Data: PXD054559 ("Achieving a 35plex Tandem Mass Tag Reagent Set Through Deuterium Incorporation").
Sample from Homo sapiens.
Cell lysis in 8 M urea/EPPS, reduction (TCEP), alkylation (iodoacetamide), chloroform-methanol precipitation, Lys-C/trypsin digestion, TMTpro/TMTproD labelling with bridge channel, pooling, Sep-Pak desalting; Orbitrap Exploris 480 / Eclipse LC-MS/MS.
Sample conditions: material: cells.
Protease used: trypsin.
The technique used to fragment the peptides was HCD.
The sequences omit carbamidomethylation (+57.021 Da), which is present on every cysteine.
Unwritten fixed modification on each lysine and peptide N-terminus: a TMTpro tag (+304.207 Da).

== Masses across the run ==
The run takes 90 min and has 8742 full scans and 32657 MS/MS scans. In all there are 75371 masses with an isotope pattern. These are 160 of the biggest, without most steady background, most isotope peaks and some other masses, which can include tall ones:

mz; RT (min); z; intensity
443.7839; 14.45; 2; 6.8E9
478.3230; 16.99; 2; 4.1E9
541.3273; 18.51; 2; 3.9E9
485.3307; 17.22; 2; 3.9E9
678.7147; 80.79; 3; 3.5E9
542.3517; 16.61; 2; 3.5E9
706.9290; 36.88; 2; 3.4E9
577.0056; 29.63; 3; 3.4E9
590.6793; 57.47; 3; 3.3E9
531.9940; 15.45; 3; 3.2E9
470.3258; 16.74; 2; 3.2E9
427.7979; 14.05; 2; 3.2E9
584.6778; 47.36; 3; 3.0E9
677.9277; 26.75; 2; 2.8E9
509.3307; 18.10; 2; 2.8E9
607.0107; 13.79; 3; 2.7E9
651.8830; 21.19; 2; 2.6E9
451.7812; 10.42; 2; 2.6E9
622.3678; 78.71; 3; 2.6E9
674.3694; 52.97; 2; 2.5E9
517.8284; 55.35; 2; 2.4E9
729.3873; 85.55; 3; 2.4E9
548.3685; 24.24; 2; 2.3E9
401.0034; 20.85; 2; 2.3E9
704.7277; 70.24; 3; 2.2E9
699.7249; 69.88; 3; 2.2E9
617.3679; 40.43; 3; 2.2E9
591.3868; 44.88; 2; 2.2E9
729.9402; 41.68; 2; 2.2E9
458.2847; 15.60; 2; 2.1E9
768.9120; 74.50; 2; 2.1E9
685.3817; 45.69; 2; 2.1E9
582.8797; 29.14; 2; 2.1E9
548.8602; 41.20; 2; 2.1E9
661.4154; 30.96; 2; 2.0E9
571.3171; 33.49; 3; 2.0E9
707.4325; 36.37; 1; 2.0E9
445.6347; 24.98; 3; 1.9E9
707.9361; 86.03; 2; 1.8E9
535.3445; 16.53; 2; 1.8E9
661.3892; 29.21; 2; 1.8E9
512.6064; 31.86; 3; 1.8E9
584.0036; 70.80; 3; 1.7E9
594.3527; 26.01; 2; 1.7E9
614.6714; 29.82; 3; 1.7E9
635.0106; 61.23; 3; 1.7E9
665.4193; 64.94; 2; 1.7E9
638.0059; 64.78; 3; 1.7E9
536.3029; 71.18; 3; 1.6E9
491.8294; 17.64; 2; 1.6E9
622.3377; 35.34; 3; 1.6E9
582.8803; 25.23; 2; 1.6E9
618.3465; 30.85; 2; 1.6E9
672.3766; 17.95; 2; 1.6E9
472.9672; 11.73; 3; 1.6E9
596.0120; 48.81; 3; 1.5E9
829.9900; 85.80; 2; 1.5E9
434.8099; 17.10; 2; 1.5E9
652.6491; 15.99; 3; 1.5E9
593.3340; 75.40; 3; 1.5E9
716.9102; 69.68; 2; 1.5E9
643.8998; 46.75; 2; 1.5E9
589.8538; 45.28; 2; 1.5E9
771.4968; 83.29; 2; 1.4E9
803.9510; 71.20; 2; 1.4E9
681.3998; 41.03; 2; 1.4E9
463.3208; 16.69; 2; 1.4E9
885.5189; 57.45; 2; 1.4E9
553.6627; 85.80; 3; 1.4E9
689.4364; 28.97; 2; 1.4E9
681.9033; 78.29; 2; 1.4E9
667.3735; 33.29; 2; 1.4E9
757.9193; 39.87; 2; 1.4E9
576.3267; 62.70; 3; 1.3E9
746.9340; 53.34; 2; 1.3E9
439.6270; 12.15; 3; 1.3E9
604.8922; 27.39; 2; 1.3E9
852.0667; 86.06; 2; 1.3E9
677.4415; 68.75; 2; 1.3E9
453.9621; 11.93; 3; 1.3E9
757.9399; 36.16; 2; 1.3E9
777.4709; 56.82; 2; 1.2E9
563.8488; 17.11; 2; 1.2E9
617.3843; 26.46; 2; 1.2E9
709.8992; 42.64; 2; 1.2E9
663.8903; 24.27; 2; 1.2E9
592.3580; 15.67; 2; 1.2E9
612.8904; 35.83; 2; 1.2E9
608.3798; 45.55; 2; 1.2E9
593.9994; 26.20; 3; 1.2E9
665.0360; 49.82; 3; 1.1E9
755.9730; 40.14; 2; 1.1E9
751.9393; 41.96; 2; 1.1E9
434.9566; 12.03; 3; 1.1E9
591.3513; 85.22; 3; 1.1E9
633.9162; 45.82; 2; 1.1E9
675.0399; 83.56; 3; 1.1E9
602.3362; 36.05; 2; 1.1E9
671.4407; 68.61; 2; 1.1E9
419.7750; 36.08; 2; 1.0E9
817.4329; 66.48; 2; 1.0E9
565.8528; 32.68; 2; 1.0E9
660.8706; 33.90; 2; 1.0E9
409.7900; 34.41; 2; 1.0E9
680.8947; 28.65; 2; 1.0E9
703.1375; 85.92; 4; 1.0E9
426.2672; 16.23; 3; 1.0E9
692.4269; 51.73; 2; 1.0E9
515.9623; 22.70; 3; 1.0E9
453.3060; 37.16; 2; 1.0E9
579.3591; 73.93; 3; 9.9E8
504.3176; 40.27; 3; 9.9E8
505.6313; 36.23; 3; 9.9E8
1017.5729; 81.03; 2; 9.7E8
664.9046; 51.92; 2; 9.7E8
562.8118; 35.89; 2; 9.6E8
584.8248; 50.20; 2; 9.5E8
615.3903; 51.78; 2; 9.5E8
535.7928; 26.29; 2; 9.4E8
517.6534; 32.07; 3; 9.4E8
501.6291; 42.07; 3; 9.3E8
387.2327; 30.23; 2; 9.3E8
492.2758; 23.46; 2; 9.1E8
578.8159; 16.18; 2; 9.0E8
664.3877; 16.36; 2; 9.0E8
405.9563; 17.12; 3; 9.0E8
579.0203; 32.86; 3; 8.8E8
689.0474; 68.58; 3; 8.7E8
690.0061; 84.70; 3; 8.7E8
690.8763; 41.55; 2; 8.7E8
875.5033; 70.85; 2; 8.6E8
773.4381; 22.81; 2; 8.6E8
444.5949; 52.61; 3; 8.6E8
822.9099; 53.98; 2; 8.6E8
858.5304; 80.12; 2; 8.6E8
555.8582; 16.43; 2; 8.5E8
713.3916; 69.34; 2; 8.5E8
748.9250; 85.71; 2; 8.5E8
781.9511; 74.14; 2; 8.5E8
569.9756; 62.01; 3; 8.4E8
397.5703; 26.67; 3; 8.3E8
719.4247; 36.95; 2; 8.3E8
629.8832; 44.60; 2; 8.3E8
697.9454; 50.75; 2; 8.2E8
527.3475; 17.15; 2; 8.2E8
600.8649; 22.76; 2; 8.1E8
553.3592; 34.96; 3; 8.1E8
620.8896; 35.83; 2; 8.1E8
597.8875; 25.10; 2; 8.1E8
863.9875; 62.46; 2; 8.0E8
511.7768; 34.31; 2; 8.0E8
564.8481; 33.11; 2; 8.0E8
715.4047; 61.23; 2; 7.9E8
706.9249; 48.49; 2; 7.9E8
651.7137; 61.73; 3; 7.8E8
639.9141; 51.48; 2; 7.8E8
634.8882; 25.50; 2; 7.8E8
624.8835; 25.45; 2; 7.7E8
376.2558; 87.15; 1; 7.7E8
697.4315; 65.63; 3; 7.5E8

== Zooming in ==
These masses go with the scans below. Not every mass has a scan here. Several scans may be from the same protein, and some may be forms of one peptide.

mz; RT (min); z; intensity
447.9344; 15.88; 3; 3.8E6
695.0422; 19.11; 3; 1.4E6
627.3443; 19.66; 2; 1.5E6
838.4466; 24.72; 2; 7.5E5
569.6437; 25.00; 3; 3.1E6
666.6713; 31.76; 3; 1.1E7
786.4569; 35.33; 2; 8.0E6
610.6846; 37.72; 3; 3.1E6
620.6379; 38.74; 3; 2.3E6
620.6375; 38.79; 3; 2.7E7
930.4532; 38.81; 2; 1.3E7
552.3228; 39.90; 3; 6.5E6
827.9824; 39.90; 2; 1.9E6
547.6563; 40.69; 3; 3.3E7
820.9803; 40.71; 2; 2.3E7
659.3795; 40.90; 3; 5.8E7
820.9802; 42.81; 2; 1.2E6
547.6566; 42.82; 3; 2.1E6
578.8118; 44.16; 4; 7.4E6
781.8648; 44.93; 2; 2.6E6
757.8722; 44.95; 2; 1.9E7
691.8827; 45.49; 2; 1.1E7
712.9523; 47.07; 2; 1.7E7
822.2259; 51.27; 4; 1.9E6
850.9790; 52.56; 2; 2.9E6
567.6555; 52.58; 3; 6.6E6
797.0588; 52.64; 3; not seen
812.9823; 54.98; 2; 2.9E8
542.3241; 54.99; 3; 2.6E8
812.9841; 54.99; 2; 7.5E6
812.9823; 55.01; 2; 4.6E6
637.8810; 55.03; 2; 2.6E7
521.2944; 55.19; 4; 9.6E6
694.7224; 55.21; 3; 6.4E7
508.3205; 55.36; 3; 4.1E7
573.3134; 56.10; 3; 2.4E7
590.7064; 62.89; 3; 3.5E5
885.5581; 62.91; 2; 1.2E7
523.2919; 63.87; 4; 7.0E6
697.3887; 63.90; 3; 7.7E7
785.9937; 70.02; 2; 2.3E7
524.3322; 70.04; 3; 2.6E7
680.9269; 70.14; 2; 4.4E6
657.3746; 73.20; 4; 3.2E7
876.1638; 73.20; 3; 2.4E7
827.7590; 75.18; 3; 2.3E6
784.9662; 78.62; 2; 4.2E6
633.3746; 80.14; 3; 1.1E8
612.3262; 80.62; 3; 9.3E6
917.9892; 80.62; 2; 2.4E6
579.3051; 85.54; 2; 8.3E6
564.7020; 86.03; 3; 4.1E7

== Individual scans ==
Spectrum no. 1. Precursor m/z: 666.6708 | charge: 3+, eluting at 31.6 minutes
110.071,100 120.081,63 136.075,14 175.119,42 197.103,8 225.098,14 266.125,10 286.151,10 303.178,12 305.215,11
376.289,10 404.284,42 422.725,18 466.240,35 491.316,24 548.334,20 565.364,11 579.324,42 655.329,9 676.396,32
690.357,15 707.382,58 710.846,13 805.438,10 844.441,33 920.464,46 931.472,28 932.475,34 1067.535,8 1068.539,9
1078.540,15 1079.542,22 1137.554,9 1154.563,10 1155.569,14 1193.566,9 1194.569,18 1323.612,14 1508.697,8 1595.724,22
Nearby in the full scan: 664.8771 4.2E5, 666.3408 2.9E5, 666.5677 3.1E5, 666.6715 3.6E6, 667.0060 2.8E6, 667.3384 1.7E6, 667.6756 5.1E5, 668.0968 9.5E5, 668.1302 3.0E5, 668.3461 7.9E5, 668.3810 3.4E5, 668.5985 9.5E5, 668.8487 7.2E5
Annotated peaks:
* 175.119 = y1
* 303.178 = y2
* 466.240 = y3
* 579.324 = y4
* 707.382 = y5
* 844.441 = y6
* 422.725 = y6++
* 931.472 = y7
* 1078.540 = y8
* 1193.566 = y9
* 404.284 = b1
* 491.316 = b2
* 548.334 = b3
* 676.396 = b4
* 805.438 = b5
* 920.464 = b6
* 1067.535 = b7
* 1154.563 = b8
* 286.151 = y2-NH3
* 690.357 = y5-NH3
* 376.289 = a1
* 197.103 = internal SH-CO
* 225.098 = internal SH
* 266.125 = internal HQ
* 110.071 = imm. H
* 120.081 = imm. F
* 136.075 = imm. Y
* 305.215 = cleaved tag
* 1068.539 = b7 iso1
* 1155.569 = b8 iso1
Proposed peptide: VSGQEDFSHQLYQR, 0.99
Protein: Protein angel homolog 1 (ANGEL1, Q9UNK9)

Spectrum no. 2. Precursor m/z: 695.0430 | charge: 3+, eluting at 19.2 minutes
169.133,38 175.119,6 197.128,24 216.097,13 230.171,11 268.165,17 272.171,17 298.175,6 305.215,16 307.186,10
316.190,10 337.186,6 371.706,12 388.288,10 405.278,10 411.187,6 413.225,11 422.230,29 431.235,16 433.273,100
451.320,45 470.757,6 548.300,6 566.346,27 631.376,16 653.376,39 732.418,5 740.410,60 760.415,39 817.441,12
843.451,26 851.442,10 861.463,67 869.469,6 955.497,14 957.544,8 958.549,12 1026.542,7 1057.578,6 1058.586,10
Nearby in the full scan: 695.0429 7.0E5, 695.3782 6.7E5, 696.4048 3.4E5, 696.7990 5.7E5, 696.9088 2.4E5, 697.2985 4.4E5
Annotated peaks:
* 451.320 = y1
* 566.346 = y2
* 653.376 = y3
* 740.410 = y4
* 955.497 = y6
* 1026.542 = y7
* 433.273 = b1
* 631.376 = b3
* 760.415 = b4
* 861.463 = b5
* 1057.578 = b7
* 851.442 = y5-NH3
* 843.451 = b5-H2O
* 405.278 = a1
* 732.418 = a4
* 169.133 = internal PV-CO
* 197.128 = internal PV
* 216.097 = internal SQ
* 268.165 = internal PVA
* 298.175 = internal TPV
* 305.215 = cleaved tag
Proposed peptide: QPTETPVASQSSDK, 0.99
Protein: Cell division cycle-associated protein 3 (CDCA3, Q99618)

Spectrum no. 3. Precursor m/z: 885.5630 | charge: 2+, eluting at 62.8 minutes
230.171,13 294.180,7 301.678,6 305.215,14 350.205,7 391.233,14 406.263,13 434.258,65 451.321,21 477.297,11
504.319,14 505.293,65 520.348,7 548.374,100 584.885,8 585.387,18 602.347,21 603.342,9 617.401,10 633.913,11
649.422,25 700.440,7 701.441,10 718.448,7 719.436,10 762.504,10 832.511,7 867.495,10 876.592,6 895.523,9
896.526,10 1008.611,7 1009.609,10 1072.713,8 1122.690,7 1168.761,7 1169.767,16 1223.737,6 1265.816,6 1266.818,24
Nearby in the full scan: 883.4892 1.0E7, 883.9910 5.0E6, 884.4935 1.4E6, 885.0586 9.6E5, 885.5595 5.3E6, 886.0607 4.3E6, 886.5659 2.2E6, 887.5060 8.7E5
Annotated peaks:
* 451.321 = y1
* 548.374 = y2
* 649.422 = y3
* 762.504 = y4
* 1168.761 = y8
* 584.885 = y8++
* 1265.816 = y9
* 434.258 = b1
* 505.293 = b2
* 602.347 = b3
* 895.523 = b6
* 1008.611 = b7
* 406.263 = a1
* 477.297 = a2
* 294.180 = internal PPV
* 391.233 = internal PPPV
* 504.319 = internal PPPVL
* 520.348 = internal PPVLL
* 617.401 = internal PPPVLL
* 305.215 = cleaved tag
* 896.526 = b6 iso1
Proposed peptide: EAPPPVLLTPK, 0.90
Protein: Protein PRRC2A (PRRC2A, P48634)

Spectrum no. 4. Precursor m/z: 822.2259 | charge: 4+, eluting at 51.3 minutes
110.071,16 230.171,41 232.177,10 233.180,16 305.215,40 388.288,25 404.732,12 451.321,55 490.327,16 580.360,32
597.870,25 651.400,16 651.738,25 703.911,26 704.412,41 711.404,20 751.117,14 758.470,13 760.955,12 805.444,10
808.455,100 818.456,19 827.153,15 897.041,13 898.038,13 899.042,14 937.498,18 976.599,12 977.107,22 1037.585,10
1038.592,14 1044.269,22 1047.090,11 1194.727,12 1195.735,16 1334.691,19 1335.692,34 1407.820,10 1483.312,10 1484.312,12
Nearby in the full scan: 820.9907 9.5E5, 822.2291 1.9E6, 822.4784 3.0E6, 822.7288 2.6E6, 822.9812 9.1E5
Annotated peaks:
* 451.321 = y1
* 580.360 = y2
* 711.404 = y3
* 808.455 = y4
* 404.732 = y4++
* 937.498 = y5
* 1334.691 = y9
* 490.327 = b3++
* 1194.727 = b5
* 597.870 = b5++
* 703.911 = b7++
* 976.599 = b9++
* 651.400 = b9+++
* 1037.585 = y13-H2O++
* 758.470 = internal PDIK
* 305.215 = cleaved tag
* 651.738 = b9+++ iso1
* 704.412 = b7++ iso1
* 977.107 = b9++ iso1
* 1195.735 = b5 iso1
Proposed peptide: KLETNPDIKPSNVEPMEK, 0.99
Protein: Guanine nucleotide-binding protein-like 3 (GNL3, Q9BVP2)

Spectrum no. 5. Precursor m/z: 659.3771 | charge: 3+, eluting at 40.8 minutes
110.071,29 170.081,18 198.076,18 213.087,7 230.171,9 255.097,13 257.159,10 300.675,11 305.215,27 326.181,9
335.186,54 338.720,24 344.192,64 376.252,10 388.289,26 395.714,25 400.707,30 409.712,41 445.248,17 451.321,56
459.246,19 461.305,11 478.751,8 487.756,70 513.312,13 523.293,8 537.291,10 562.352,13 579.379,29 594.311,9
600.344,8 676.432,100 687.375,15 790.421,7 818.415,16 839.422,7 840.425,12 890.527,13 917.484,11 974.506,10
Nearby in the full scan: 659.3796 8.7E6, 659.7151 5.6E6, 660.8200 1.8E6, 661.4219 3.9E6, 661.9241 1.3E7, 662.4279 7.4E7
Annotated peaks:
* 451.321 = y1
* 579.379 = y2
* 676.432 = y3
* 338.720 = y3++
* 376.252 = b1
* 513.312 = b2
* 257.159 = b2++
* 600.344 = b3
* 300.675 = b3++
* 687.375 = b4
* 344.192 = b4++
* 818.415 = b5
* 409.712 = b5++
* 917.484 = b6
* 459.246 = b6++
* 974.506 = b7
* 487.756 = b7++
* 537.291 = b8++
* 594.311 = b9++
* 562.352 = y2-NH3
* 335.186 = b4-H2O++
* 400.707 = b5-H2O++
* 478.751 = b7-H2O++
* 790.421 = a5
* 110.071 = imm. H
* 305.215 = cleaved tag
Proposed peptide: AHSSMVGVNLPQK, 0.99
Protein: Phosphoglycerate kinase 1 (PGK1, P00558)

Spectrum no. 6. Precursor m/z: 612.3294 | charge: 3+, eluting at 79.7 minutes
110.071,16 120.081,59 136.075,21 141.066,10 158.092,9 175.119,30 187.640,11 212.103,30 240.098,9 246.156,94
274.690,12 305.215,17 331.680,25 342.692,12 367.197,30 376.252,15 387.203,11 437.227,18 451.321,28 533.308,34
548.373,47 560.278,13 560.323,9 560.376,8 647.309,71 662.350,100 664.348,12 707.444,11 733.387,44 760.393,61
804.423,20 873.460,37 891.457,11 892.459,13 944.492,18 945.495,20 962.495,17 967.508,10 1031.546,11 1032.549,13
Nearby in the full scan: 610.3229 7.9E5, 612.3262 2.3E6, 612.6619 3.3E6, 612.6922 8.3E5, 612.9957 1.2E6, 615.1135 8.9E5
Annotated peaks:
* 175.119 = y1
* 246.156 = y2
* 560.278 = y5
* 647.309 = y6
* 760.393 = y7
* 1031.546 = y10
* 533.308 = b2
* 662.350 = b3
* 733.387 = b4
* 804.423 = b5
* 891.457 = b6
* 962.495 = b7
* 158.092 = y1-NH3
* 305.215 = cleaved tag
* 1032.549 = y10 iso1
Proposed peptide: PMEAASAILSQADAR, 0.99
Protein: Guanine nucleotide-binding protein-like 3 (GNL3, Q9BVP2)

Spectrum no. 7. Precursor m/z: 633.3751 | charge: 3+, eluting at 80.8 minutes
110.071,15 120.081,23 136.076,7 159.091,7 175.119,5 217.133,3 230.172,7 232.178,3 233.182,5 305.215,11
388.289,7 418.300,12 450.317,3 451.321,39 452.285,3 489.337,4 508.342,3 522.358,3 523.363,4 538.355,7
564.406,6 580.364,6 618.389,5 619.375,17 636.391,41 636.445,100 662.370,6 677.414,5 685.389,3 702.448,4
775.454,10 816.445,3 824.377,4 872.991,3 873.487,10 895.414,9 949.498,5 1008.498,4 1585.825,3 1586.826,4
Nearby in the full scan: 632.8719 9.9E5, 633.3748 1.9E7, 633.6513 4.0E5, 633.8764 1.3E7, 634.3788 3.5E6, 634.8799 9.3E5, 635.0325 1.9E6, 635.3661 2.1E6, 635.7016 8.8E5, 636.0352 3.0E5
Annotated peaks: nothing assigned
Proposed peptide: unknown

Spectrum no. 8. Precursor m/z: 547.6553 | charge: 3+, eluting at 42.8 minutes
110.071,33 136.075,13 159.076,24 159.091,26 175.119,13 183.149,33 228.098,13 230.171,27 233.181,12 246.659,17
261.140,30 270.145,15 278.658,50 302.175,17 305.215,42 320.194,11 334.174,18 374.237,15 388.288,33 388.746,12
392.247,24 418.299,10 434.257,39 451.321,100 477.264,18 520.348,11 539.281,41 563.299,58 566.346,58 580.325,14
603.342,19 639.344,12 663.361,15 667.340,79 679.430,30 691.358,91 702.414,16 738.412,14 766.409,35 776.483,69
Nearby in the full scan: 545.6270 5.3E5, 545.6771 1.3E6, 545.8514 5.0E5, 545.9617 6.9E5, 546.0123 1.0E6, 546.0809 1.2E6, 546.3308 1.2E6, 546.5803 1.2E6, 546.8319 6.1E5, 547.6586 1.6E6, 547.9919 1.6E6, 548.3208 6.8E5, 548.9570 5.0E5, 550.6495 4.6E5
Annotated peaks:
* 451.321 = y1
* 566.346 = y2
* 679.430 = y3
* 776.483 = y4
* 388.746 = y4++
* 392.247 = b1
* 539.281 = b2
* 667.340 = b3
* 766.409 = b4
* 603.342 = b3-CH4SO
* 702.414 = b4-CH4SO
* 639.344 = a3
* 738.412 = a4
* 305.215 = cleaved tag
Proposed peptide: SM(+15.99)QVVPLDK, 0.99
Protein: Guanine nucleotide-binding protein-like 3 (GNL3, Q9BVP2)

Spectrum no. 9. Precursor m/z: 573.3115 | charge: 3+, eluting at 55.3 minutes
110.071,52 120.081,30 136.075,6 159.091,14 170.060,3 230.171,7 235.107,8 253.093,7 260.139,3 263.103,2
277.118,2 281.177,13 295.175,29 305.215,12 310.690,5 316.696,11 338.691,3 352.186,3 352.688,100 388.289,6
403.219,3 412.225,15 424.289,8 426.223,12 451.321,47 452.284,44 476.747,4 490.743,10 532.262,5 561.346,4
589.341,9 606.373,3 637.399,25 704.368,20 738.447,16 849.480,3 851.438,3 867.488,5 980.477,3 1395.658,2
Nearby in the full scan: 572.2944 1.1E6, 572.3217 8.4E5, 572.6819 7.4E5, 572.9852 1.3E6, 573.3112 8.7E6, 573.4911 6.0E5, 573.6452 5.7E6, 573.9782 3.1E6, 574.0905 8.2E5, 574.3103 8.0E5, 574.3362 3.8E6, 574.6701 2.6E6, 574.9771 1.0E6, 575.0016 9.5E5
Annotated peaks:
* 451.321 = y1
* 637.399 = y2
* 738.447 = y3
* 867.488 = y4
* 452.284 = b1
* 589.341 = b2
* 295.175 = b2++
* 704.368 = b3
* 352.688 = b3++
* 851.438 = b4
* 426.223 = b4++
* 980.477 = b5
* 490.743 = b5++
* 310.690 = y2-NH3++
* 849.480 = y4-H2O
* 532.262 = b6-H2O++
* 424.289 = a1
* 561.346 = a2
* 235.107 = internal DF-CO
* 253.093 = internal HD
* 263.103 = internal DF
* 277.118 = internal FE
* 110.071 = imm. H
* 120.081 = imm. F
* 159.091 = imm. W
* 305.215 = cleaved tag
Proposed peptide: FHDFETWK, 0.99
Protein: Chloride channel CLIC-like protein 1 (CLCC1, Q96S66)

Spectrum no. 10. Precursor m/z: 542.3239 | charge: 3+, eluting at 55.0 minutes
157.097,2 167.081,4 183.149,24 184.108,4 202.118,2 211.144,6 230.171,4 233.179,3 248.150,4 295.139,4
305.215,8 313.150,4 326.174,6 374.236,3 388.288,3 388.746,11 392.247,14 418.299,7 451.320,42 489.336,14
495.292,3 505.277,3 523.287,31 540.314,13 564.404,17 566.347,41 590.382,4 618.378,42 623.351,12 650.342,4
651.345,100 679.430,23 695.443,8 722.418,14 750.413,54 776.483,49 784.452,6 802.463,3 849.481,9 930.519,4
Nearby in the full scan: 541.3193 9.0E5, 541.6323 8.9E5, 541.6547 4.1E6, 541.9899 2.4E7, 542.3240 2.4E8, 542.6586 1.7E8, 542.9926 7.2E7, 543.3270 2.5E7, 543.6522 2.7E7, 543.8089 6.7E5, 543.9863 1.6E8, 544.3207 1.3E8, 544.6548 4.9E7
Against scan 8, this peptide measures about 15.99 Da lighter. Recurring here: that scan's b1, y1, y2, y3, y4 and y4++. Shifted by that mass: scan 8's b2 to 523.287, b3 to 651.345, b4 to 750.413.
Annotated peaks:
* 451.320 = y1
* 566.347 = y2
* 679.430 = y3
* 776.483 = y4
* 388.746 = y4++
* 392.247 = b1
* 523.287 = b2
* 651.345 = b3
* 750.413 = b4
* 849.481 = b5
* 505.277 = b2-H2O
* 495.292 = a2
* 623.351 = a3
* 722.418 = a4
* 183.149 = internal PL-CO
* 211.144 = internal PL
* 305.215 = cleaved tag
Proposed peptide: SMQVVPLDK, 0.99
Protein: Guanine nucleotide-binding protein-like 3 (GNL3, Q9BVP2)

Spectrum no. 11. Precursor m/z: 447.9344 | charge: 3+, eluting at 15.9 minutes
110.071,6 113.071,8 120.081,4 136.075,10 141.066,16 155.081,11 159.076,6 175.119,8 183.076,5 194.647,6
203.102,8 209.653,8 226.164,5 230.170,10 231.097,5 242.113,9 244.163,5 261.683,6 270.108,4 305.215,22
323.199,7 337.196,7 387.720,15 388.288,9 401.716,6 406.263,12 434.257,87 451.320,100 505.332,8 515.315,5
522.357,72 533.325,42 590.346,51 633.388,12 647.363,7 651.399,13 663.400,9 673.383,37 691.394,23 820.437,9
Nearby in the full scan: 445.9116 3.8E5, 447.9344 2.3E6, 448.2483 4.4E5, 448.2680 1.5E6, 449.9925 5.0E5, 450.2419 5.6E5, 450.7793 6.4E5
Annotated peaks:
* 451.320 = y1
* 226.164 = y1++
* 522.357 = y2
* 261.683 = y2++
* 651.399 = y3
* 434.257 = b1
* 533.325 = b2
* 590.346 = b3
* 691.394 = b4
* 820.437 = b5
* 633.388 = y3-H2O
* 515.315 = b2-H2O
* 673.383 = b4-H2O
* 406.263 = a1
* 505.332 = a2
* 663.400 = a4
* 141.066 = internal GT-H2O
* 159.076 = internal GT
* 203.102 = internal TE-CO
* 231.097 = internal TE
* 305.215 = cleaved tag
Proposed peptide: EVGTEAK, 0.99
Protein: Proteasomal ATPase-associated factor 1 (PAAF1, Q9BRP4)

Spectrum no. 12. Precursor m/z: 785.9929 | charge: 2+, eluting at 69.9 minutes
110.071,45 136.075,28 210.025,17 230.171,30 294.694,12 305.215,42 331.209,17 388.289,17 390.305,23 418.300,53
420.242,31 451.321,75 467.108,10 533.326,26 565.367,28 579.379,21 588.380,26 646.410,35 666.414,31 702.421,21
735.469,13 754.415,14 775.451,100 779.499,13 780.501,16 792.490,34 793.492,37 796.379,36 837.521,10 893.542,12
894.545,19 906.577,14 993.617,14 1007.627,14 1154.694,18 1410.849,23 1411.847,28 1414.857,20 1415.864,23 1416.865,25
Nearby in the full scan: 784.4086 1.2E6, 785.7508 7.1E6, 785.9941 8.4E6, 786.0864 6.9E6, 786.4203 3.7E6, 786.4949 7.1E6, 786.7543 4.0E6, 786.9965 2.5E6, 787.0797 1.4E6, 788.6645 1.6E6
Annotated peaks:
* 451.321 = y1
* 579.379 = y2
* 735.469 = y4
* 792.490 = y5
* 418.300 = b1
* 565.367 = b2
* 666.414 = b3
* 779.499 = b4
* 893.542 = b6
* 390.305 = a1
* 305.215 = cleaved tag
Proposed peptide: LFTIGGVQK, 0.99
Protein: WD repeat and HMG-box DNA-binding protein 1 (WDHD1, O75717)

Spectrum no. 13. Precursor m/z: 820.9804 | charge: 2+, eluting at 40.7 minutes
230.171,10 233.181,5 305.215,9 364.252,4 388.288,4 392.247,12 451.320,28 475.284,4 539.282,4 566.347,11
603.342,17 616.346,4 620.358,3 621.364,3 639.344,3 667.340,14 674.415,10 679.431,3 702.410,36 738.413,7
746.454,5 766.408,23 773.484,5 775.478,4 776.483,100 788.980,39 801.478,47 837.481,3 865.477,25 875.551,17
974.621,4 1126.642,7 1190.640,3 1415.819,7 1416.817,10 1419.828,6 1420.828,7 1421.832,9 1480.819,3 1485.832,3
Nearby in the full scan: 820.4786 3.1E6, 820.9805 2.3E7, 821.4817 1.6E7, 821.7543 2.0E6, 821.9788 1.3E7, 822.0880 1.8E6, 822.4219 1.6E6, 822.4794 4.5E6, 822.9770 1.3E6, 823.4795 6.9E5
The same neutral mass as scan 8, in a different charge state, but 2 min earlier. Shared peaks include that scan's b1, b2, b3, b4, y1, y2, y3 and y4.
Annotated peaks:
* 451.320 = y1
* 566.347 = y2
* 679.431 = y3
* 776.483 = y4
* 875.551 = y5
* 974.621 = y6
* 392.247 = b1
* 539.282 = b2
* 667.340 = b3
* 766.408 = b4
* 865.477 = b5
* 1190.640 = b8
* 475.284 = b2-CH4SO
* 603.342 = b3-CH4SO
* 702.410 = b4-CH4SO
* 801.478 = b5-CH4SO
* 1126.642 = b8-CH4SO
* 364.252 = a1
* 639.344 = a3
* 738.413 = a4
* 837.481 = a5
* 788.980 = parent-CH4SO++
* 305.215 = cleaved tag
Proposed peptide: SM(+15.99)QVVPLDK, 0.99
Protein: Guanine nucleotide-binding protein-like 3 (GNL3, Q9BVP2)

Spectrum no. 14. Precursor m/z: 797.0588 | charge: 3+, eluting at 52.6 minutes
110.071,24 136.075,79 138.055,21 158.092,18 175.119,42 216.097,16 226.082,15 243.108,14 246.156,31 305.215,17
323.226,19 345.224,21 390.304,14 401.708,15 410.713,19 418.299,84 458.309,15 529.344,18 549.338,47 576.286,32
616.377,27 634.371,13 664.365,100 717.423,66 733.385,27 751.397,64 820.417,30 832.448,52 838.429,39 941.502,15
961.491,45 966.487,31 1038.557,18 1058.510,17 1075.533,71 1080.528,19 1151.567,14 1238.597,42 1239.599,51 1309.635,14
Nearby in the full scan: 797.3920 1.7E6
Annotated peaks:
* 175.119 = y1
* 246.156 = y2
* 345.224 = y3
* 458.309 = y4
* 529.344 = y5
* 616.377 = y6
* 717.423 = y7
* 832.448 = y8
* 961.491 = y9
* 1075.533 = y10
* 1238.597 = y11
* 1309.635 = y12
* 418.299 = b1
* 549.338 = b2
* 664.365 = b3
* 751.397 = b4
* 838.429 = b5
* 966.487 = b6
* 1080.528 = b7
* 1151.567 = b8
* 158.092 = y1-NH3
* 1058.510 = y10-NH3
* 733.385 = b4-H2O
* 820.417 = b5-H2O
* 390.304 = a1
* 216.097 = internal SQ
* 243.108 = internal QN
* 136.075 = imm. Y
* 305.215 = cleaved tag
* 1239.599 = y11 iso1
Proposed peptide: IMDSSQNAYNEDTSALVAR, 0.99
Protein: DNA replication complex GINS protein PSF3 (GINS3, Q9BRX5)

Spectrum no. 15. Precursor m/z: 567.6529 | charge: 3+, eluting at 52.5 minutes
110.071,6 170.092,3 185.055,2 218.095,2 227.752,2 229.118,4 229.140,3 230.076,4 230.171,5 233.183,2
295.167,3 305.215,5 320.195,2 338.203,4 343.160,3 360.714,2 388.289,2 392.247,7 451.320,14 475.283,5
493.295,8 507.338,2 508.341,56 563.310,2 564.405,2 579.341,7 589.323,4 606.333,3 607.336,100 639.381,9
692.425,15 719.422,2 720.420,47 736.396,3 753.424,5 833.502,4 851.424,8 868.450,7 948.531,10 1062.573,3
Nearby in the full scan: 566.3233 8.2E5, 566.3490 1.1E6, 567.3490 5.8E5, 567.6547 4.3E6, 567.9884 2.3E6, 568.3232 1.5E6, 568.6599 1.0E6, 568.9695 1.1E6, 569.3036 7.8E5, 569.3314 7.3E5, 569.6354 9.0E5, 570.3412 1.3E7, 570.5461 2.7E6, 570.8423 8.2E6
Annotated peaks:
* 451.320 = y1
* 508.341 = y2
* 639.381 = y3
* 320.195 = y3++
* 753.424 = y4
* 868.450 = y5
* 392.247 = b1
* 493.295 = b2
* 607.336 = b3
* 720.420 = b4
* 833.502 = b5
* 948.531 = b6
* 1062.573 = b7
* 736.396 = y4-NH3
* 851.424 = y5-NH3
* 475.283 = b2-H2O
* 589.323 = b3-H2O
* 579.341 = a3
* 692.425 = a4
* 229.118 = internal LD
* 230.076 = internal DN
* 343.160 = internal LDN
* 305.215 = cleaved tag
Proposed peptide: STNILDNMGK, 0.99
Protein: WD repeat and HMG-box DNA-binding protein 1 (WDHD1, O75717)

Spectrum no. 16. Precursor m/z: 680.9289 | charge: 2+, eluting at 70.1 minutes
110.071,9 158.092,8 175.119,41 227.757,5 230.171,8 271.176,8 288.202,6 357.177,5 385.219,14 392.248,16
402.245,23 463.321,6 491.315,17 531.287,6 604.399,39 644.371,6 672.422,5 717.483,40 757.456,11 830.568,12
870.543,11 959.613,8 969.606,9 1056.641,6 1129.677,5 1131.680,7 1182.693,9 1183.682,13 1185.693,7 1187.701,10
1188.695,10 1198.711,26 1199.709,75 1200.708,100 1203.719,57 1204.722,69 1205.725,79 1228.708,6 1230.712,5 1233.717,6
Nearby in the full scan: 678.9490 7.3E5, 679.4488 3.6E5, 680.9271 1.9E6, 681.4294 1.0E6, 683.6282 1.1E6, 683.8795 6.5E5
Annotated peaks:
* 175.119 = y1
* 288.202 = y2
* 402.245 = y3
* 531.287 = y4
* 644.371 = y5
* 757.456 = y6
* 870.543 = y7
* 969.606 = y8
* 392.248 = b1
* 491.315 = b2
* 604.399 = b3
* 717.483 = b4
* 830.568 = b5
* 959.613 = b6
* 158.092 = y1-NH3
* 271.176 = y2-NH3
* 385.219 = y3-NH3
* 463.321 = a2
* 672.422 = parent-NH3++
* 357.177 = internal LEN
Proposed peptide: SVILLENLR, 0.99
Protein: Phosphoglycerate kinase 1 (PGK1, P00558) (or a close relative)

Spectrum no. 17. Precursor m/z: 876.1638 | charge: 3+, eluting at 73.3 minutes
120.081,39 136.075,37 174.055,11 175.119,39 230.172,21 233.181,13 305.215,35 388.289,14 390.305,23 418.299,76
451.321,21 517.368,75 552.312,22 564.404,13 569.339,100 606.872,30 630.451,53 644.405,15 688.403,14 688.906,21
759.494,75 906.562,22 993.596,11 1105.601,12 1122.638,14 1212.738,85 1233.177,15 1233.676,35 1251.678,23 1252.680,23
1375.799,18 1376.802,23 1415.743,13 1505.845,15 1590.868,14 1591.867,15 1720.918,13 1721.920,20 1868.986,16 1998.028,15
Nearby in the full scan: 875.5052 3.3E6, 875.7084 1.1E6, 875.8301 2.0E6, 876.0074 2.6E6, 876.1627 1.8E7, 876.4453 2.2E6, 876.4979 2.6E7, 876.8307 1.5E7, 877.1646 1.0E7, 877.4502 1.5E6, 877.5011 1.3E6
Annotated peaks:
* 175.119 = y1
* 569.339 = y5
* 1212.738 = y8
* 606.872 = y8++
* 1375.799 = y9
* 688.403 = y9++
* 1720.918 = y12
* 418.299 = b1
* 517.368 = b2
* 630.451 = b3
* 759.494 = b4
* 906.562 = b5
* 993.596 = b6
* 1122.638 = b7
* 1251.678 = b8
* 552.312 = y5-NH3
* 1233.676 = b8-H2O
* 390.305 = a1
* 644.405 = internal PNK
* 120.081 = imm. F
* 136.075 = imm. Y
* 305.215 = cleaved tag
* 688.906 = y9++ iso1
* 1252.680 = b8 iso1
* 1376.802 = y9 iso1
* 1721.920 = y12 iso1
Proposed peptide: LVIEFSEEYPNKPPTVR, 0.99
Protein: Ubiquitin-conjugating enzyme E2 B (UBE2B, P63146)

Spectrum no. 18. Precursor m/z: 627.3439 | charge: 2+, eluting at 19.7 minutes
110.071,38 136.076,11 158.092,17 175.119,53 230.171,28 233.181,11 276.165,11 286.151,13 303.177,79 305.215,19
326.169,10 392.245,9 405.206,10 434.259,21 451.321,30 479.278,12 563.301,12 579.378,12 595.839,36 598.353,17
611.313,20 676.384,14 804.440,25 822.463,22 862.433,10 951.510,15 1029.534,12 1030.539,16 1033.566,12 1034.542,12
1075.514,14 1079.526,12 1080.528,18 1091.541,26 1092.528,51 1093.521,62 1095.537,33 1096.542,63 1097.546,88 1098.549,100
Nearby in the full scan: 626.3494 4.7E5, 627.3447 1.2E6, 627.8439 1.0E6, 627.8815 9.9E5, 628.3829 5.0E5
Annotated peaks:
* 175.119 = y1
* 303.177 = y2
* 862.433 = y7
* 392.245 = b1
* 479.278 = b2
* 822.463 = b5
* 951.510 = b6
* 158.092 = y1-NH3
* 286.151 = y2-NH3
* 611.313 = y5-NH3
* 598.353 = a3
* 326.169 = internal PVE
* 305.215 = cleaved tag
Proposed peptide: SSFPVEQR, 0.98
Protein: Serine/threonine-protein kinase SIK2 (SIK2, Q9H0K1)

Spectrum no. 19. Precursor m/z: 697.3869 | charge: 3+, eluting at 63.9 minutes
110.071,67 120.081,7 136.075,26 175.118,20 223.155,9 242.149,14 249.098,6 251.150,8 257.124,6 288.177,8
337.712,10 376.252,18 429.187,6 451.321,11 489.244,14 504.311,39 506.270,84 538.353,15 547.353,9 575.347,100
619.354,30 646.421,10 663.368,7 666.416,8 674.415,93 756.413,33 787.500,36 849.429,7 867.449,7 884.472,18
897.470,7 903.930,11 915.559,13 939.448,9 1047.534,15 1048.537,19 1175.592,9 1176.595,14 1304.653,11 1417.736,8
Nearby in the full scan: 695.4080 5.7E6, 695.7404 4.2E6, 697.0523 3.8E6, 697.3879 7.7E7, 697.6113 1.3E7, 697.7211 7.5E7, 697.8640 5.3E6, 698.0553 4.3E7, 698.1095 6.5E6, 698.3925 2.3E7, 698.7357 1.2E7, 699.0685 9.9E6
Annotated peaks:
* 175.118 = y1
* 506.270 = y4
* 619.354 = y5
* 756.413 = y6
* 884.472 = y7
* 1047.534 = y8
* 1175.592 = y9
* 376.252 = b1
* 504.311 = b2
* 575.347 = b3
* 674.415 = b4
* 787.500 = b5
* 915.559 = b6
* 489.244 = y4-NH3
* 867.449 = y7-NH3
* 547.353 = a3
* 646.421 = a4
* 223.155 = internal HL-CO
* 242.149 = internal LQ
* 251.150 = internal HL
* 257.124 = internal QQ
* 429.187 = internal YQH
* 110.071 = imm. H
* 120.081 = imm. F
* 136.075 = imm. Y
* 1048.537 = y8 iso1
Proposed peptide: AQAVLQQYQHLPSFR, 0.99
Protein: Vacuolar protein sorting-associated protein 51 homolog (VPS51, Q9UID3)

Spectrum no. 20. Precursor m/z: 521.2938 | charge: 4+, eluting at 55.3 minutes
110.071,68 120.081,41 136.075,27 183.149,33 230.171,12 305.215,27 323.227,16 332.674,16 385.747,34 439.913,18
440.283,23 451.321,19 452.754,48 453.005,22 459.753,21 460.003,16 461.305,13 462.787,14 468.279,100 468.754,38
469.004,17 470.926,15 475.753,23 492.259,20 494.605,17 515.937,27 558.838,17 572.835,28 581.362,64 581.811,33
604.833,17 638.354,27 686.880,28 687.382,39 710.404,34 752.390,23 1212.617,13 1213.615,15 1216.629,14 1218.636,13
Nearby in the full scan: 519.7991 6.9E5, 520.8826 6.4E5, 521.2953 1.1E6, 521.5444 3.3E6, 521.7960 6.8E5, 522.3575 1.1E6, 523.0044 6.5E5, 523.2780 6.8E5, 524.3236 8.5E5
Annotated peaks:
* 451.321 = y1
* 385.747 = y3++
* 581.811 = y6++
* 638.354 = y7++
* 686.880 = y8++
* 468.279 = b1
* 581.362 = b2
* 710.404 = b3
* 440.283 = a1
* 136.075 = imm. Y
* 305.215 = cleaved tag
* 687.382 = y8++ iso1
Proposed peptide: YLEPLYNDYRK, 0.99
Protein: Pre-mRNA-splicing factor 38A (PRPF38A, Q8NAV1)

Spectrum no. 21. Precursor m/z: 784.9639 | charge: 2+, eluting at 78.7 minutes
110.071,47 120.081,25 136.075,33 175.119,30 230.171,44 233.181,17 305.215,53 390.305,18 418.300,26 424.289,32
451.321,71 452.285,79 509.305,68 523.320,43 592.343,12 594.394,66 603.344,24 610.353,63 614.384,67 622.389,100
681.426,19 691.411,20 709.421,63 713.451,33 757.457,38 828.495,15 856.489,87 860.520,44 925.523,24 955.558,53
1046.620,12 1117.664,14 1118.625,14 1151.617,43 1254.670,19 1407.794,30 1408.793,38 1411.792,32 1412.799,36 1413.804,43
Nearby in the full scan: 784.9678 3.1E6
Annotated peaks:
* 451.321 = y1
* 614.384 = y2
* 713.451 = y3
* 860.520 = y4
* 1046.620 = y6
* 1117.664 = y7
* 452.285 = b1
* 523.320 = b2
* 610.353 = b3
* 709.421 = b4
* 856.489 = b5
* 955.558 = b6
* 1118.625 = b7
* 592.343 = b3-H2O
* 691.411 = b4-H2O
* 424.289 = a1
* 681.426 = a4
* 828.495 = a5
* 120.081 = imm. F
* 136.075 = imm. Y
* 305.215 = cleaved tag
Proposed peptide: FASVFVYK, 0.90
Protein: Protein-associating with the carboxyl-terminal domain of ezrin (SCYL3, Q8IZE3)

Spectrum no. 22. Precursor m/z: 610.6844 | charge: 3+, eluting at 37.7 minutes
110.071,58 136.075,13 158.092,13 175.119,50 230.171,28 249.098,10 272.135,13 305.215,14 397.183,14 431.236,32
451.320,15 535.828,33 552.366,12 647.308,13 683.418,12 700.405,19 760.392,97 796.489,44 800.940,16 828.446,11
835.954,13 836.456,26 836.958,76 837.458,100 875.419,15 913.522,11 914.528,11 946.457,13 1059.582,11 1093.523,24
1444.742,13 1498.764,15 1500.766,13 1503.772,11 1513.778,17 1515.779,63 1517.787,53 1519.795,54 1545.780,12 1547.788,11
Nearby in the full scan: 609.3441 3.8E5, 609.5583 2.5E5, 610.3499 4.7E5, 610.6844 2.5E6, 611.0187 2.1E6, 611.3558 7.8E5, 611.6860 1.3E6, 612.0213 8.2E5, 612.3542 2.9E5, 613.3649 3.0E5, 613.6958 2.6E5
Annotated peaks:
* 175.119 = y1
* 431.236 = y4
* 647.308 = y6
* 760.392 = y7
* 875.419 = y8
* 946.457 = y9
* 1093.523 = y10
* 535.828 = b4++
* 700.405 = b7++
* 158.092 = y1-NH3
* 272.135 = y2-NH3
* 305.215 = cleaved tag
Proposed peptide: KFADLSEAANR, 0.99
Protein: Vimentin (VIM, P08670)

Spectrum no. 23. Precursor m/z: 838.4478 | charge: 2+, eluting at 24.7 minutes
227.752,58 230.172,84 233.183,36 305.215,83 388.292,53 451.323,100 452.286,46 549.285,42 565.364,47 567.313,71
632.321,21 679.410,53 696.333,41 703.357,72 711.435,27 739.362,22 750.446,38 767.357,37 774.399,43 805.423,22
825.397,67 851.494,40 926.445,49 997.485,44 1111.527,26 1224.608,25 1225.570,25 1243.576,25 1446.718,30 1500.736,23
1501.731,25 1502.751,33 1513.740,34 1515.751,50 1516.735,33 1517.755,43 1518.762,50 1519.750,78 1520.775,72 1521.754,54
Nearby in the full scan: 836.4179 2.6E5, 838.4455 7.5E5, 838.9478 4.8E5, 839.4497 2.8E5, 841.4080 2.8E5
Annotated peaks:
* 451.323 = y1
* 565.364 = y2
* 679.410 = y3
* 750.446 = y4
* 851.494 = y5
* 1224.608 = y8
* 452.286 = b1
* 567.313 = b2
* 825.397 = b4
* 926.445 = b5
* 997.485 = b6
* 1111.527 = b7
* 1225.570 = b8
* 305.215 = cleaved tag
Proposed peptide: FDEETANNK, 0.90
Protein: Tropomodulin-2 (TMOD2, Q9NZR1)

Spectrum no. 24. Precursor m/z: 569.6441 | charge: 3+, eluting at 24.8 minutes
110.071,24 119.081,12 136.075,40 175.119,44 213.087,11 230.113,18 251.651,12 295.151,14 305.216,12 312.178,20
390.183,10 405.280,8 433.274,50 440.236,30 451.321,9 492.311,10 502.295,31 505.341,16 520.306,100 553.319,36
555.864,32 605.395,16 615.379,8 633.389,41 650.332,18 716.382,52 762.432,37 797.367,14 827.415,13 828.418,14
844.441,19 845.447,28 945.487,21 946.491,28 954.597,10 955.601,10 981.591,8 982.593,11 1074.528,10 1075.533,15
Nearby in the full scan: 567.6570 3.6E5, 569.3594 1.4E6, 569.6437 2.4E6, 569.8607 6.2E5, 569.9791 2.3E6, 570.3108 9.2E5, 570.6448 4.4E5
Annotated peaks:
* 175.119 = y1
* 312.178 = y2
* 440.236 = y3
* 553.319 = y4
* 716.382 = y5
* 844.441 = y6
* 945.487 = y7
* 1074.528 = y8
* 433.274 = b1
* 520.306 = b2
* 633.389 = b3
* 762.432 = b4
* 295.151 = y2-NH3
* 827.415 = y6-NH3
* 502.295 = b2-H2O
* 615.379 = b3-H2O
* 405.280 = a1
* 492.311 = a2
* 605.395 = a3
* 230.113 = internal TQ
* 110.071 = imm. H
* 136.075 = imm. Y
* 305.216 = cleaved tag
Proposed peptide: QSLETQYLQHR, 0.99
Protein: Serine/threonine-protein kinase SIK2 (SIK2, Q9H0K1)

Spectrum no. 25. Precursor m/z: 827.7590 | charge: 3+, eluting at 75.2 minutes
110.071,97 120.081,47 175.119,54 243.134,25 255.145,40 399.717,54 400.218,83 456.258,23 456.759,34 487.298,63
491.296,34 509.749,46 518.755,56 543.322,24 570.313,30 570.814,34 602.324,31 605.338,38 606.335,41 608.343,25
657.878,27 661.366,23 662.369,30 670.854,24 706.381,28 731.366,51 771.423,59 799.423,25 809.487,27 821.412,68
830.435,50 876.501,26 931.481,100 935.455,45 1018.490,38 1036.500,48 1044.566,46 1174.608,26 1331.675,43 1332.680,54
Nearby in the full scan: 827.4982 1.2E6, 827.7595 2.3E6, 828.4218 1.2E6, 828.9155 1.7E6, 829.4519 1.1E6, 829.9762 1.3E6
Annotated peaks: nothing assigned
Proposed peptide: no reliable match

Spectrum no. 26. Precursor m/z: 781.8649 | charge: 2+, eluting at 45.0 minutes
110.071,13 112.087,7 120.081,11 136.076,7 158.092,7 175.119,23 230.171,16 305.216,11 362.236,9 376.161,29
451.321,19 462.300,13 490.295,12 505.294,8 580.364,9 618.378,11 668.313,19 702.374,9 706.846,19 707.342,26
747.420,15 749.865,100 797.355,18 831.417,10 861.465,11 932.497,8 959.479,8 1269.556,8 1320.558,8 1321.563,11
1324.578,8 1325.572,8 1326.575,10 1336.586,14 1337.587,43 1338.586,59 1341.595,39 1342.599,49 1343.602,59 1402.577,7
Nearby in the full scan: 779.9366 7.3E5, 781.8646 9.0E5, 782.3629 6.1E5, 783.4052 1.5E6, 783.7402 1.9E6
Annotated peaks:
* 175.119 = y1
* 668.313 = y4
* 797.355 = y5
* 362.236 = b1
* 490.295 = b2
* 158.092 = y1-NH3
* 376.161 = y2-NH3
* 702.374 = b4-CH4SO
* 831.417 = b5-CH4SO
* 959.479 = b6-CH4SO
* 462.300 = a2
* 749.865 = parent-CH4SO++
* 112.087 = imm. R-NH3
* 120.081 = imm. F
* 305.216 = cleaved tag
Proposed peptide: GQM(+15.99)EEQFW(+31.99)R, 0.90
Protein: WD repeat and HMG-box DNA-binding protein 1 (WDHD1, O75717)

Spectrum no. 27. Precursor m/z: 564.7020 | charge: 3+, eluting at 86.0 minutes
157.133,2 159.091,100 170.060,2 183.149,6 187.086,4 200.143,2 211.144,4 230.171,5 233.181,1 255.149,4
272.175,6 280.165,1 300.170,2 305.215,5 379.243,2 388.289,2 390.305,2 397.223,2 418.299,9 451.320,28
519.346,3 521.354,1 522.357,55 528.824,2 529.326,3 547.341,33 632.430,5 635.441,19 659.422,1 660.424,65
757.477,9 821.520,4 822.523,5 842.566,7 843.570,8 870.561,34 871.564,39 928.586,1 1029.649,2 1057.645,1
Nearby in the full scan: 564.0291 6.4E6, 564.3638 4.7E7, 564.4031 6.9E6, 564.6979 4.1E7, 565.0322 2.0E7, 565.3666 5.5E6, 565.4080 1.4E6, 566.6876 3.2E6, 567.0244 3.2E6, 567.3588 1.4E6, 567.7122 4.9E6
Annotated peaks:
* 451.320 = y1
* 522.357 = y2
* 635.441 = y3
* 821.520 = y4
* 418.299 = b1
* 547.341 = b2
* 660.424 = b3
* 757.477 = b4
* 870.561 = b5
* 529.326 = b2-H2O
* 390.305 = a1
* 519.346 = a2
* 632.430 = a3
* 842.566 = a5
* 183.149 = internal LP-CO
* 211.144 = internal LP
* 272.175 = internal LW-CO
* 300.170 = internal LW
* 397.223 = internal PLW
* 159.091 = imm. W
* 305.215 = cleaved tag
* 822.523 = y4 iso1
* 843.570 = a5 iso1
* 871.564 = b5 iso1
Proposed peptide: LELPLWLAK at M+1, 0.90
Protein: DNA replication complex GINS protein PSF3 (GINS3, Q9BRX5)

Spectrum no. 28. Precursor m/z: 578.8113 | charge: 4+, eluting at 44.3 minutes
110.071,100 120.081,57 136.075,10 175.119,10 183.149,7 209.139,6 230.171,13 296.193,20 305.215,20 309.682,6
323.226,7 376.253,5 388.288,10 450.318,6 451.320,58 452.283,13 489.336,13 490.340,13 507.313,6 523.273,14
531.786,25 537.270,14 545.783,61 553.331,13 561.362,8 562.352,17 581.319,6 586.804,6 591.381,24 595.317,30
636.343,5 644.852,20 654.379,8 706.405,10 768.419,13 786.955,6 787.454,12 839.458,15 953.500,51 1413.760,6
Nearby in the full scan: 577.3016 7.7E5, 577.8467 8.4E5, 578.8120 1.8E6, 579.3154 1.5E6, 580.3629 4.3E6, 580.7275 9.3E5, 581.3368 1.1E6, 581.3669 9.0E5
Annotated peaks:
* 451.320 = y1
* 591.381 = y3
* 296.193 = y3++
* 706.405 = y4
* 452.283 = b1
* 553.331 = b2
* 654.379 = b3
* 768.419 = b4
* 839.458 = b5
* 953.500 = b6
* 545.783 = b7++
* 595.317 = b8++
* 644.852 = b9++
* 537.270 = b7-NH3++
* 586.804 = b8-NH3++
* 636.343 = b9-NH3++
* 110.071 = imm. H
* 120.081 = imm. F
* 305.215 = cleaved tag
Proposed peptide: FTTNANHVVFNGDGT(-18.01)K, 0.85; alternatively other, 0.15
Protein: WD repeat and HMG-box DNA-binding protein 1 (WDHD1, O75717)

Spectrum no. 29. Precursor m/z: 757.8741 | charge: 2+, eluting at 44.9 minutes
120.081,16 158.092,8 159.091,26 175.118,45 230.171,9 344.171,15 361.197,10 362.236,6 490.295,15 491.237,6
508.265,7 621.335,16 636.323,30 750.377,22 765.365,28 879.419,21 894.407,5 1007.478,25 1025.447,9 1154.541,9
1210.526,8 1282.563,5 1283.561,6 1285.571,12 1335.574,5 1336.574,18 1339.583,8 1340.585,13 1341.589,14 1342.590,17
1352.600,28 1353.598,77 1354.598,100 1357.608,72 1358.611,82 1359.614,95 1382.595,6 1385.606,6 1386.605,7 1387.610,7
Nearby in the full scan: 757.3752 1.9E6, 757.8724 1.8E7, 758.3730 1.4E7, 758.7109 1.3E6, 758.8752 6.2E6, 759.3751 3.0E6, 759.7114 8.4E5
Compared with scan 26, the neutral mass is about 47.98 Da lighter. The peaks in common include that scan's b1, b2 and y1.
Annotated peaks:
* 175.118 = y1
* 361.197 = y2
* 508.265 = y3
* 636.323 = y4
* 765.365 = y5
* 894.407 = y6
* 1025.447 = y7
* 362.236 = b1
* 490.295 = b2
* 621.335 = b3
* 750.377 = b4
* 879.419 = b5
* 1007.478 = b6
* 1154.541 = b7
* 158.092 = y1-NH3
* 344.171 = y2-NH3
* 491.237 = y3-NH3
* 120.081 = imm. F
* 159.091 = imm. W
Proposed peptide: GQMEEQFWR, 0.99
Protein: WD repeat and HMG-box DNA-binding protein 1 (WDHD1, O75717)

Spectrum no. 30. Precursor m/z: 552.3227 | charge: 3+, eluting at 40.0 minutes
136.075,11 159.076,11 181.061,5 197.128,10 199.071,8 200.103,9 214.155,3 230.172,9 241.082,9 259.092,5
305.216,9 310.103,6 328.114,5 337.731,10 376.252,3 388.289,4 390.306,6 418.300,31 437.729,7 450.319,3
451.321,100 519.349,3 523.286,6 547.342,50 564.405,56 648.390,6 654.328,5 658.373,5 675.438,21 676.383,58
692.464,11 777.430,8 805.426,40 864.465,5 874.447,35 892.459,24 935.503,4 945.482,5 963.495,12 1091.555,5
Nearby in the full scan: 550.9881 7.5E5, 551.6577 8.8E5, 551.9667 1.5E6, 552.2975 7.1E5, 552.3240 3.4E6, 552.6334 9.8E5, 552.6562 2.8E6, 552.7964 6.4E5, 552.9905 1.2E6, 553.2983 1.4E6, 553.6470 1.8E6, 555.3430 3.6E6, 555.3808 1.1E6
Annotated peaks:
* 451.321 = y1
* 564.405 = y2
* 692.464 = y3
* 418.300 = b1
* 547.342 = b2
* 676.383 = b3
* 805.426 = b4
* 892.459 = b5
* 963.495 = b6
* 1091.555 = b7
* 675.438 = y3-NH3
* 658.373 = b3-H2O
* 874.447 = b5-H2O
* 945.482 = b6-H2O
* 390.306 = a1
* 519.349 = a2
* 648.390 = a3
* 777.430 = a4
* 864.465 = a5
* 935.503 = a6
* 159.076 = internal SA
* 200.103 = internal AQ
* 241.082 = internal EE-H2O
* 259.092 = internal EE
* 305.216 = cleaved tag
Proposed peptide: LEEESAQLK, 0.99
Protein: Rab GTPase-activating protein 1 (RABGAP1, Q9Y3P9)

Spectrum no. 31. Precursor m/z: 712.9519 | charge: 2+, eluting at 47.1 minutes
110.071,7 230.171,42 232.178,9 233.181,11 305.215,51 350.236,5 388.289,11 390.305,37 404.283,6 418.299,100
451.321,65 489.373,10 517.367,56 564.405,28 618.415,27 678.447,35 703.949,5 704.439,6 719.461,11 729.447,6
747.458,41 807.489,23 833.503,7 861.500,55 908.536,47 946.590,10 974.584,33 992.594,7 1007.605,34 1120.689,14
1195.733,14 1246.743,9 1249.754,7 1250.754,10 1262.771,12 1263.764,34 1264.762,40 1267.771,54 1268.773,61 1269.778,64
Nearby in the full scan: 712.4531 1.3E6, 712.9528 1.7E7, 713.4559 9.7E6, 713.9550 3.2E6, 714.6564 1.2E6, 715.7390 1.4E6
Annotated peaks:
* 451.321 = y1
* 564.405 = y2
* 678.447 = y3
* 807.489 = y4
* 908.536 = y5
* 1007.605 = y6
* 418.299 = b1
* 517.367 = b2
* 618.415 = b3
* 747.458 = b4
* 861.500 = b5
* 974.584 = b6
* 729.447 = b4-H2O
* 390.305 = a1
* 489.373 = a2
* 719.461 = a4
* 833.503 = a5
* 946.590 = a6
* 703.949 = parent-H2O++
* 704.439 = parent-NH3++
* 305.215 = cleaved tag
Proposed peptide: LVTENLK, 0.99
Protein: Anoctamin-10 (ANO10, Q9NW15)

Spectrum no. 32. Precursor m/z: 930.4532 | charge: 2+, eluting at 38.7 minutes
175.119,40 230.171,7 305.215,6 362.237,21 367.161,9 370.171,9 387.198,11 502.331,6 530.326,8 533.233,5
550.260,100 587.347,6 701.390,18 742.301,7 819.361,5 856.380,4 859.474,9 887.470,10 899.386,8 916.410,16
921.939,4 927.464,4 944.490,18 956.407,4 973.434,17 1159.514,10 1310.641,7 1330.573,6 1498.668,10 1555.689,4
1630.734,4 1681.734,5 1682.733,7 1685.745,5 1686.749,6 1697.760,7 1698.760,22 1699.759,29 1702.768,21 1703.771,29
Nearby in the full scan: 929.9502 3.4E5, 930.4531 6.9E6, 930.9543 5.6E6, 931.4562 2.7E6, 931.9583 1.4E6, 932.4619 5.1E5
Annotated peaks:
* 175.119 = y1
* 387.198 = y3
* 550.260 = y4
* 819.361 = y7
* 916.410 = y8
* 973.434 = y9
* 1159.514 = y10
* 1330.573 = y12
* 1498.668 = y14
* 362.237 = b1
* 530.326 = b3
* 587.347 = b4
* 701.390 = b5
* 887.470 = b6
* 944.490 = b7
* 1310.641 = b11
* 370.171 = y3-NH3
* 533.233 = y4-NH3
* 899.386 = y8-NH3
* 956.407 = y9-NH3
* 927.464 = b7-NH3
* 502.331 = a3
* 859.474 = a6
* 921.939 = parent-NH3++
* 367.161 = internal PPGD
* 305.215 = cleaved tag
Proposed peptide: GPAGNWGPPGDYPDR, 0.99
Protein: Protein PRRC2A (PRRC2A, P48634)

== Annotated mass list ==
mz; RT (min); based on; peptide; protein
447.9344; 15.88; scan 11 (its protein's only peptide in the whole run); EVGTEAK; PAAF1 (rests on one peptide)
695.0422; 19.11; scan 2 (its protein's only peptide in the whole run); QPTETPVASQSSDK; CDCA3 (rests on one peptide)
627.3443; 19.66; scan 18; SSFPVEQR; SIK2
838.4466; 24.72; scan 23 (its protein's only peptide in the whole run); FDEETANNK; TMOD2 (rests on one peptide)
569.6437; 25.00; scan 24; QSLETQYLQHR; SIK2
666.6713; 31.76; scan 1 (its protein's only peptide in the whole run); VSGQEDFSHQLYQR; ANGEL1 (rests on one peptide)
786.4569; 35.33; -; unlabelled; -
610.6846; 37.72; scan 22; KFADLSEAANR; VIM
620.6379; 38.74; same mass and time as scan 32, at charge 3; GPAGNWGPPGDYPDR; PRRC2A
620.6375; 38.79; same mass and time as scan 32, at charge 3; GPAGNWGPPGDYPDR; PRRC2A
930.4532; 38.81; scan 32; GPAGNWGPPGDYPDR; PRRC2A
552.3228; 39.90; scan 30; LEEESAQLK; RABGAP1
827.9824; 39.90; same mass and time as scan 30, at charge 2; LEEESAQLK; RABGAP1
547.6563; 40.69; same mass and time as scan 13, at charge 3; SM(+15.99)QVVPLDK; GNL3
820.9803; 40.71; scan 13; SM(+15.99)QVVPLDK; GNL3
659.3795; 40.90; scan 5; AHSSMVGVNLPQK; PGK1
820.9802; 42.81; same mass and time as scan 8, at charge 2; SM(+15.99)QVVPLDK; GNL3
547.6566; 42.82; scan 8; SM(+15.99)QVVPLDK; GNL3
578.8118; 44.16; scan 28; FTTNANHVVFNGDGT(-18.01)K; WDHD1
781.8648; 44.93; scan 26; GQM(+15.99)EEQFW(+31.99)R; WDHD1
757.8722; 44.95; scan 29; GQMEEQFWR; WDHD1
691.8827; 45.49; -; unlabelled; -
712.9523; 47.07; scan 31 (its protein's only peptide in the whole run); LVTENLK; ANO10 (rests on one peptide)
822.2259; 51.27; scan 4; KLETNPDIKPSNVEPMEK; GNL3
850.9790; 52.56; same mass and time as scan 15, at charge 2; STNILDNMGK; WDHD1
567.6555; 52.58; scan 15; STNILDNMGK; WDHD1
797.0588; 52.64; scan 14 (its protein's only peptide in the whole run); IMDSSQNAYNEDTSALVAR; GINS3 (rests on one peptide)
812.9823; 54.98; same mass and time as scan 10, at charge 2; SMQVVPLDK; GNL3
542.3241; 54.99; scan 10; SMQVVPLDK; GNL3
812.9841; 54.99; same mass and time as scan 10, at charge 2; SMQVVPLDK; GNL3
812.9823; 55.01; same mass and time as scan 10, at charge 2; SMQVVPLDK; GNL3
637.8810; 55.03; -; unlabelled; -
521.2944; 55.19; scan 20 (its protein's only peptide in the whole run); YLEPLYNDYRK; PRPF38A (rests on one peptide)
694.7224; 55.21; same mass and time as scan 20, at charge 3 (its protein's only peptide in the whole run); YLEPLYNDYRK; PRPF38A (rests on one peptide)
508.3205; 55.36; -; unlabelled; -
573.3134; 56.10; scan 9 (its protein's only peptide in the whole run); FHDFETWK; CLCC1 (rests on one peptide)
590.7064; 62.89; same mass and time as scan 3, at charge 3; EAPPPVLLTPK; PRRC2A
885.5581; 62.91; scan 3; EAPPPVLLTPK; PRRC2A
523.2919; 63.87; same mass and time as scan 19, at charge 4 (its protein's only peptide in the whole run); AQAVLQQYQHLPSFR; VPS51 (rests on one peptide)
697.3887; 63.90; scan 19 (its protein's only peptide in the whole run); AQAVLQQYQHLPSFR; VPS51 (rests on one peptide)
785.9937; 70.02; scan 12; LFTIGGVQK; WDHD1
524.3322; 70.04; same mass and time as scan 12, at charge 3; LFTIGGVQK; WDHD1
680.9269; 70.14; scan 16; SVILLENLR; PGK1 (or a close relative)
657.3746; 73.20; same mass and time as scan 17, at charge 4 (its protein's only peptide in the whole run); LVIEFSEEYPNKPPTVR; UBE2B (rests on one peptide)
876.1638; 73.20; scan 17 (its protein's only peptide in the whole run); LVIEFSEEYPNKPPTVR; UBE2B (rests on one peptide)
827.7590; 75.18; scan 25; unlabelled; -
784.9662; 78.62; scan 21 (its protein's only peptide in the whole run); FASVFVYK; SCYL3 (rests on one peptide)
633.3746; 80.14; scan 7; unlabelled; -
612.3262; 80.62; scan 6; PMEAASAILSQADAR; GNL3
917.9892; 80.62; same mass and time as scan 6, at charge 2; PMEAASAILSQADAR; GNL3
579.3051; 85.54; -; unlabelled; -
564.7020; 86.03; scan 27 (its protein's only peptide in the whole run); LELPLWLAK at M+1; GINS3 (rests on one peptide)

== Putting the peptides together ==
- Scans 3 and 32: 2 peptides of Protein PRRC2A (PRRC2A, P48634). These scans cover residues 418-432 and 1339-1349 of its 2157 residues.
- Scans 4, 6, 8, 10 and 13: 3 peptides of Guanine nucleotide-binding protein-like 3 (GNL3, Q9BVP2). These scans cover residues 91-108, 291-299 and 333-347 of its 549 residues.
- Scans 5 and 16: 2 peptides of Phosphoglycerate kinase 1 (PGK1, P00558). These scans cover residues 115-123 and 172-184 of its 417 residues. 1 of the peptides could also come from a close relative.
- Scans 12, 15, 26, 28 and 29: 4 peptides of WD repeat and HMG-box DNA-binding protein 1 (WDHD1, O75717). These scans cover residues 93-108, 556-564, 723-731 and 932-941 of its 1129 residues.
- Scans 14 and 27: 2 peptides of DNA replication complex GINS protein PSF3 (GINS3, Q9BRX5). These scans cover residues 66-74 and 149-167 of its 216 residues.
- Scans 18 and 24: 2 peptides of Serine/threonine-protein kinase SIK2 (SIK2, Q9H0K1). These scans cover residues 342-349 and 673-683 of its 926 residues.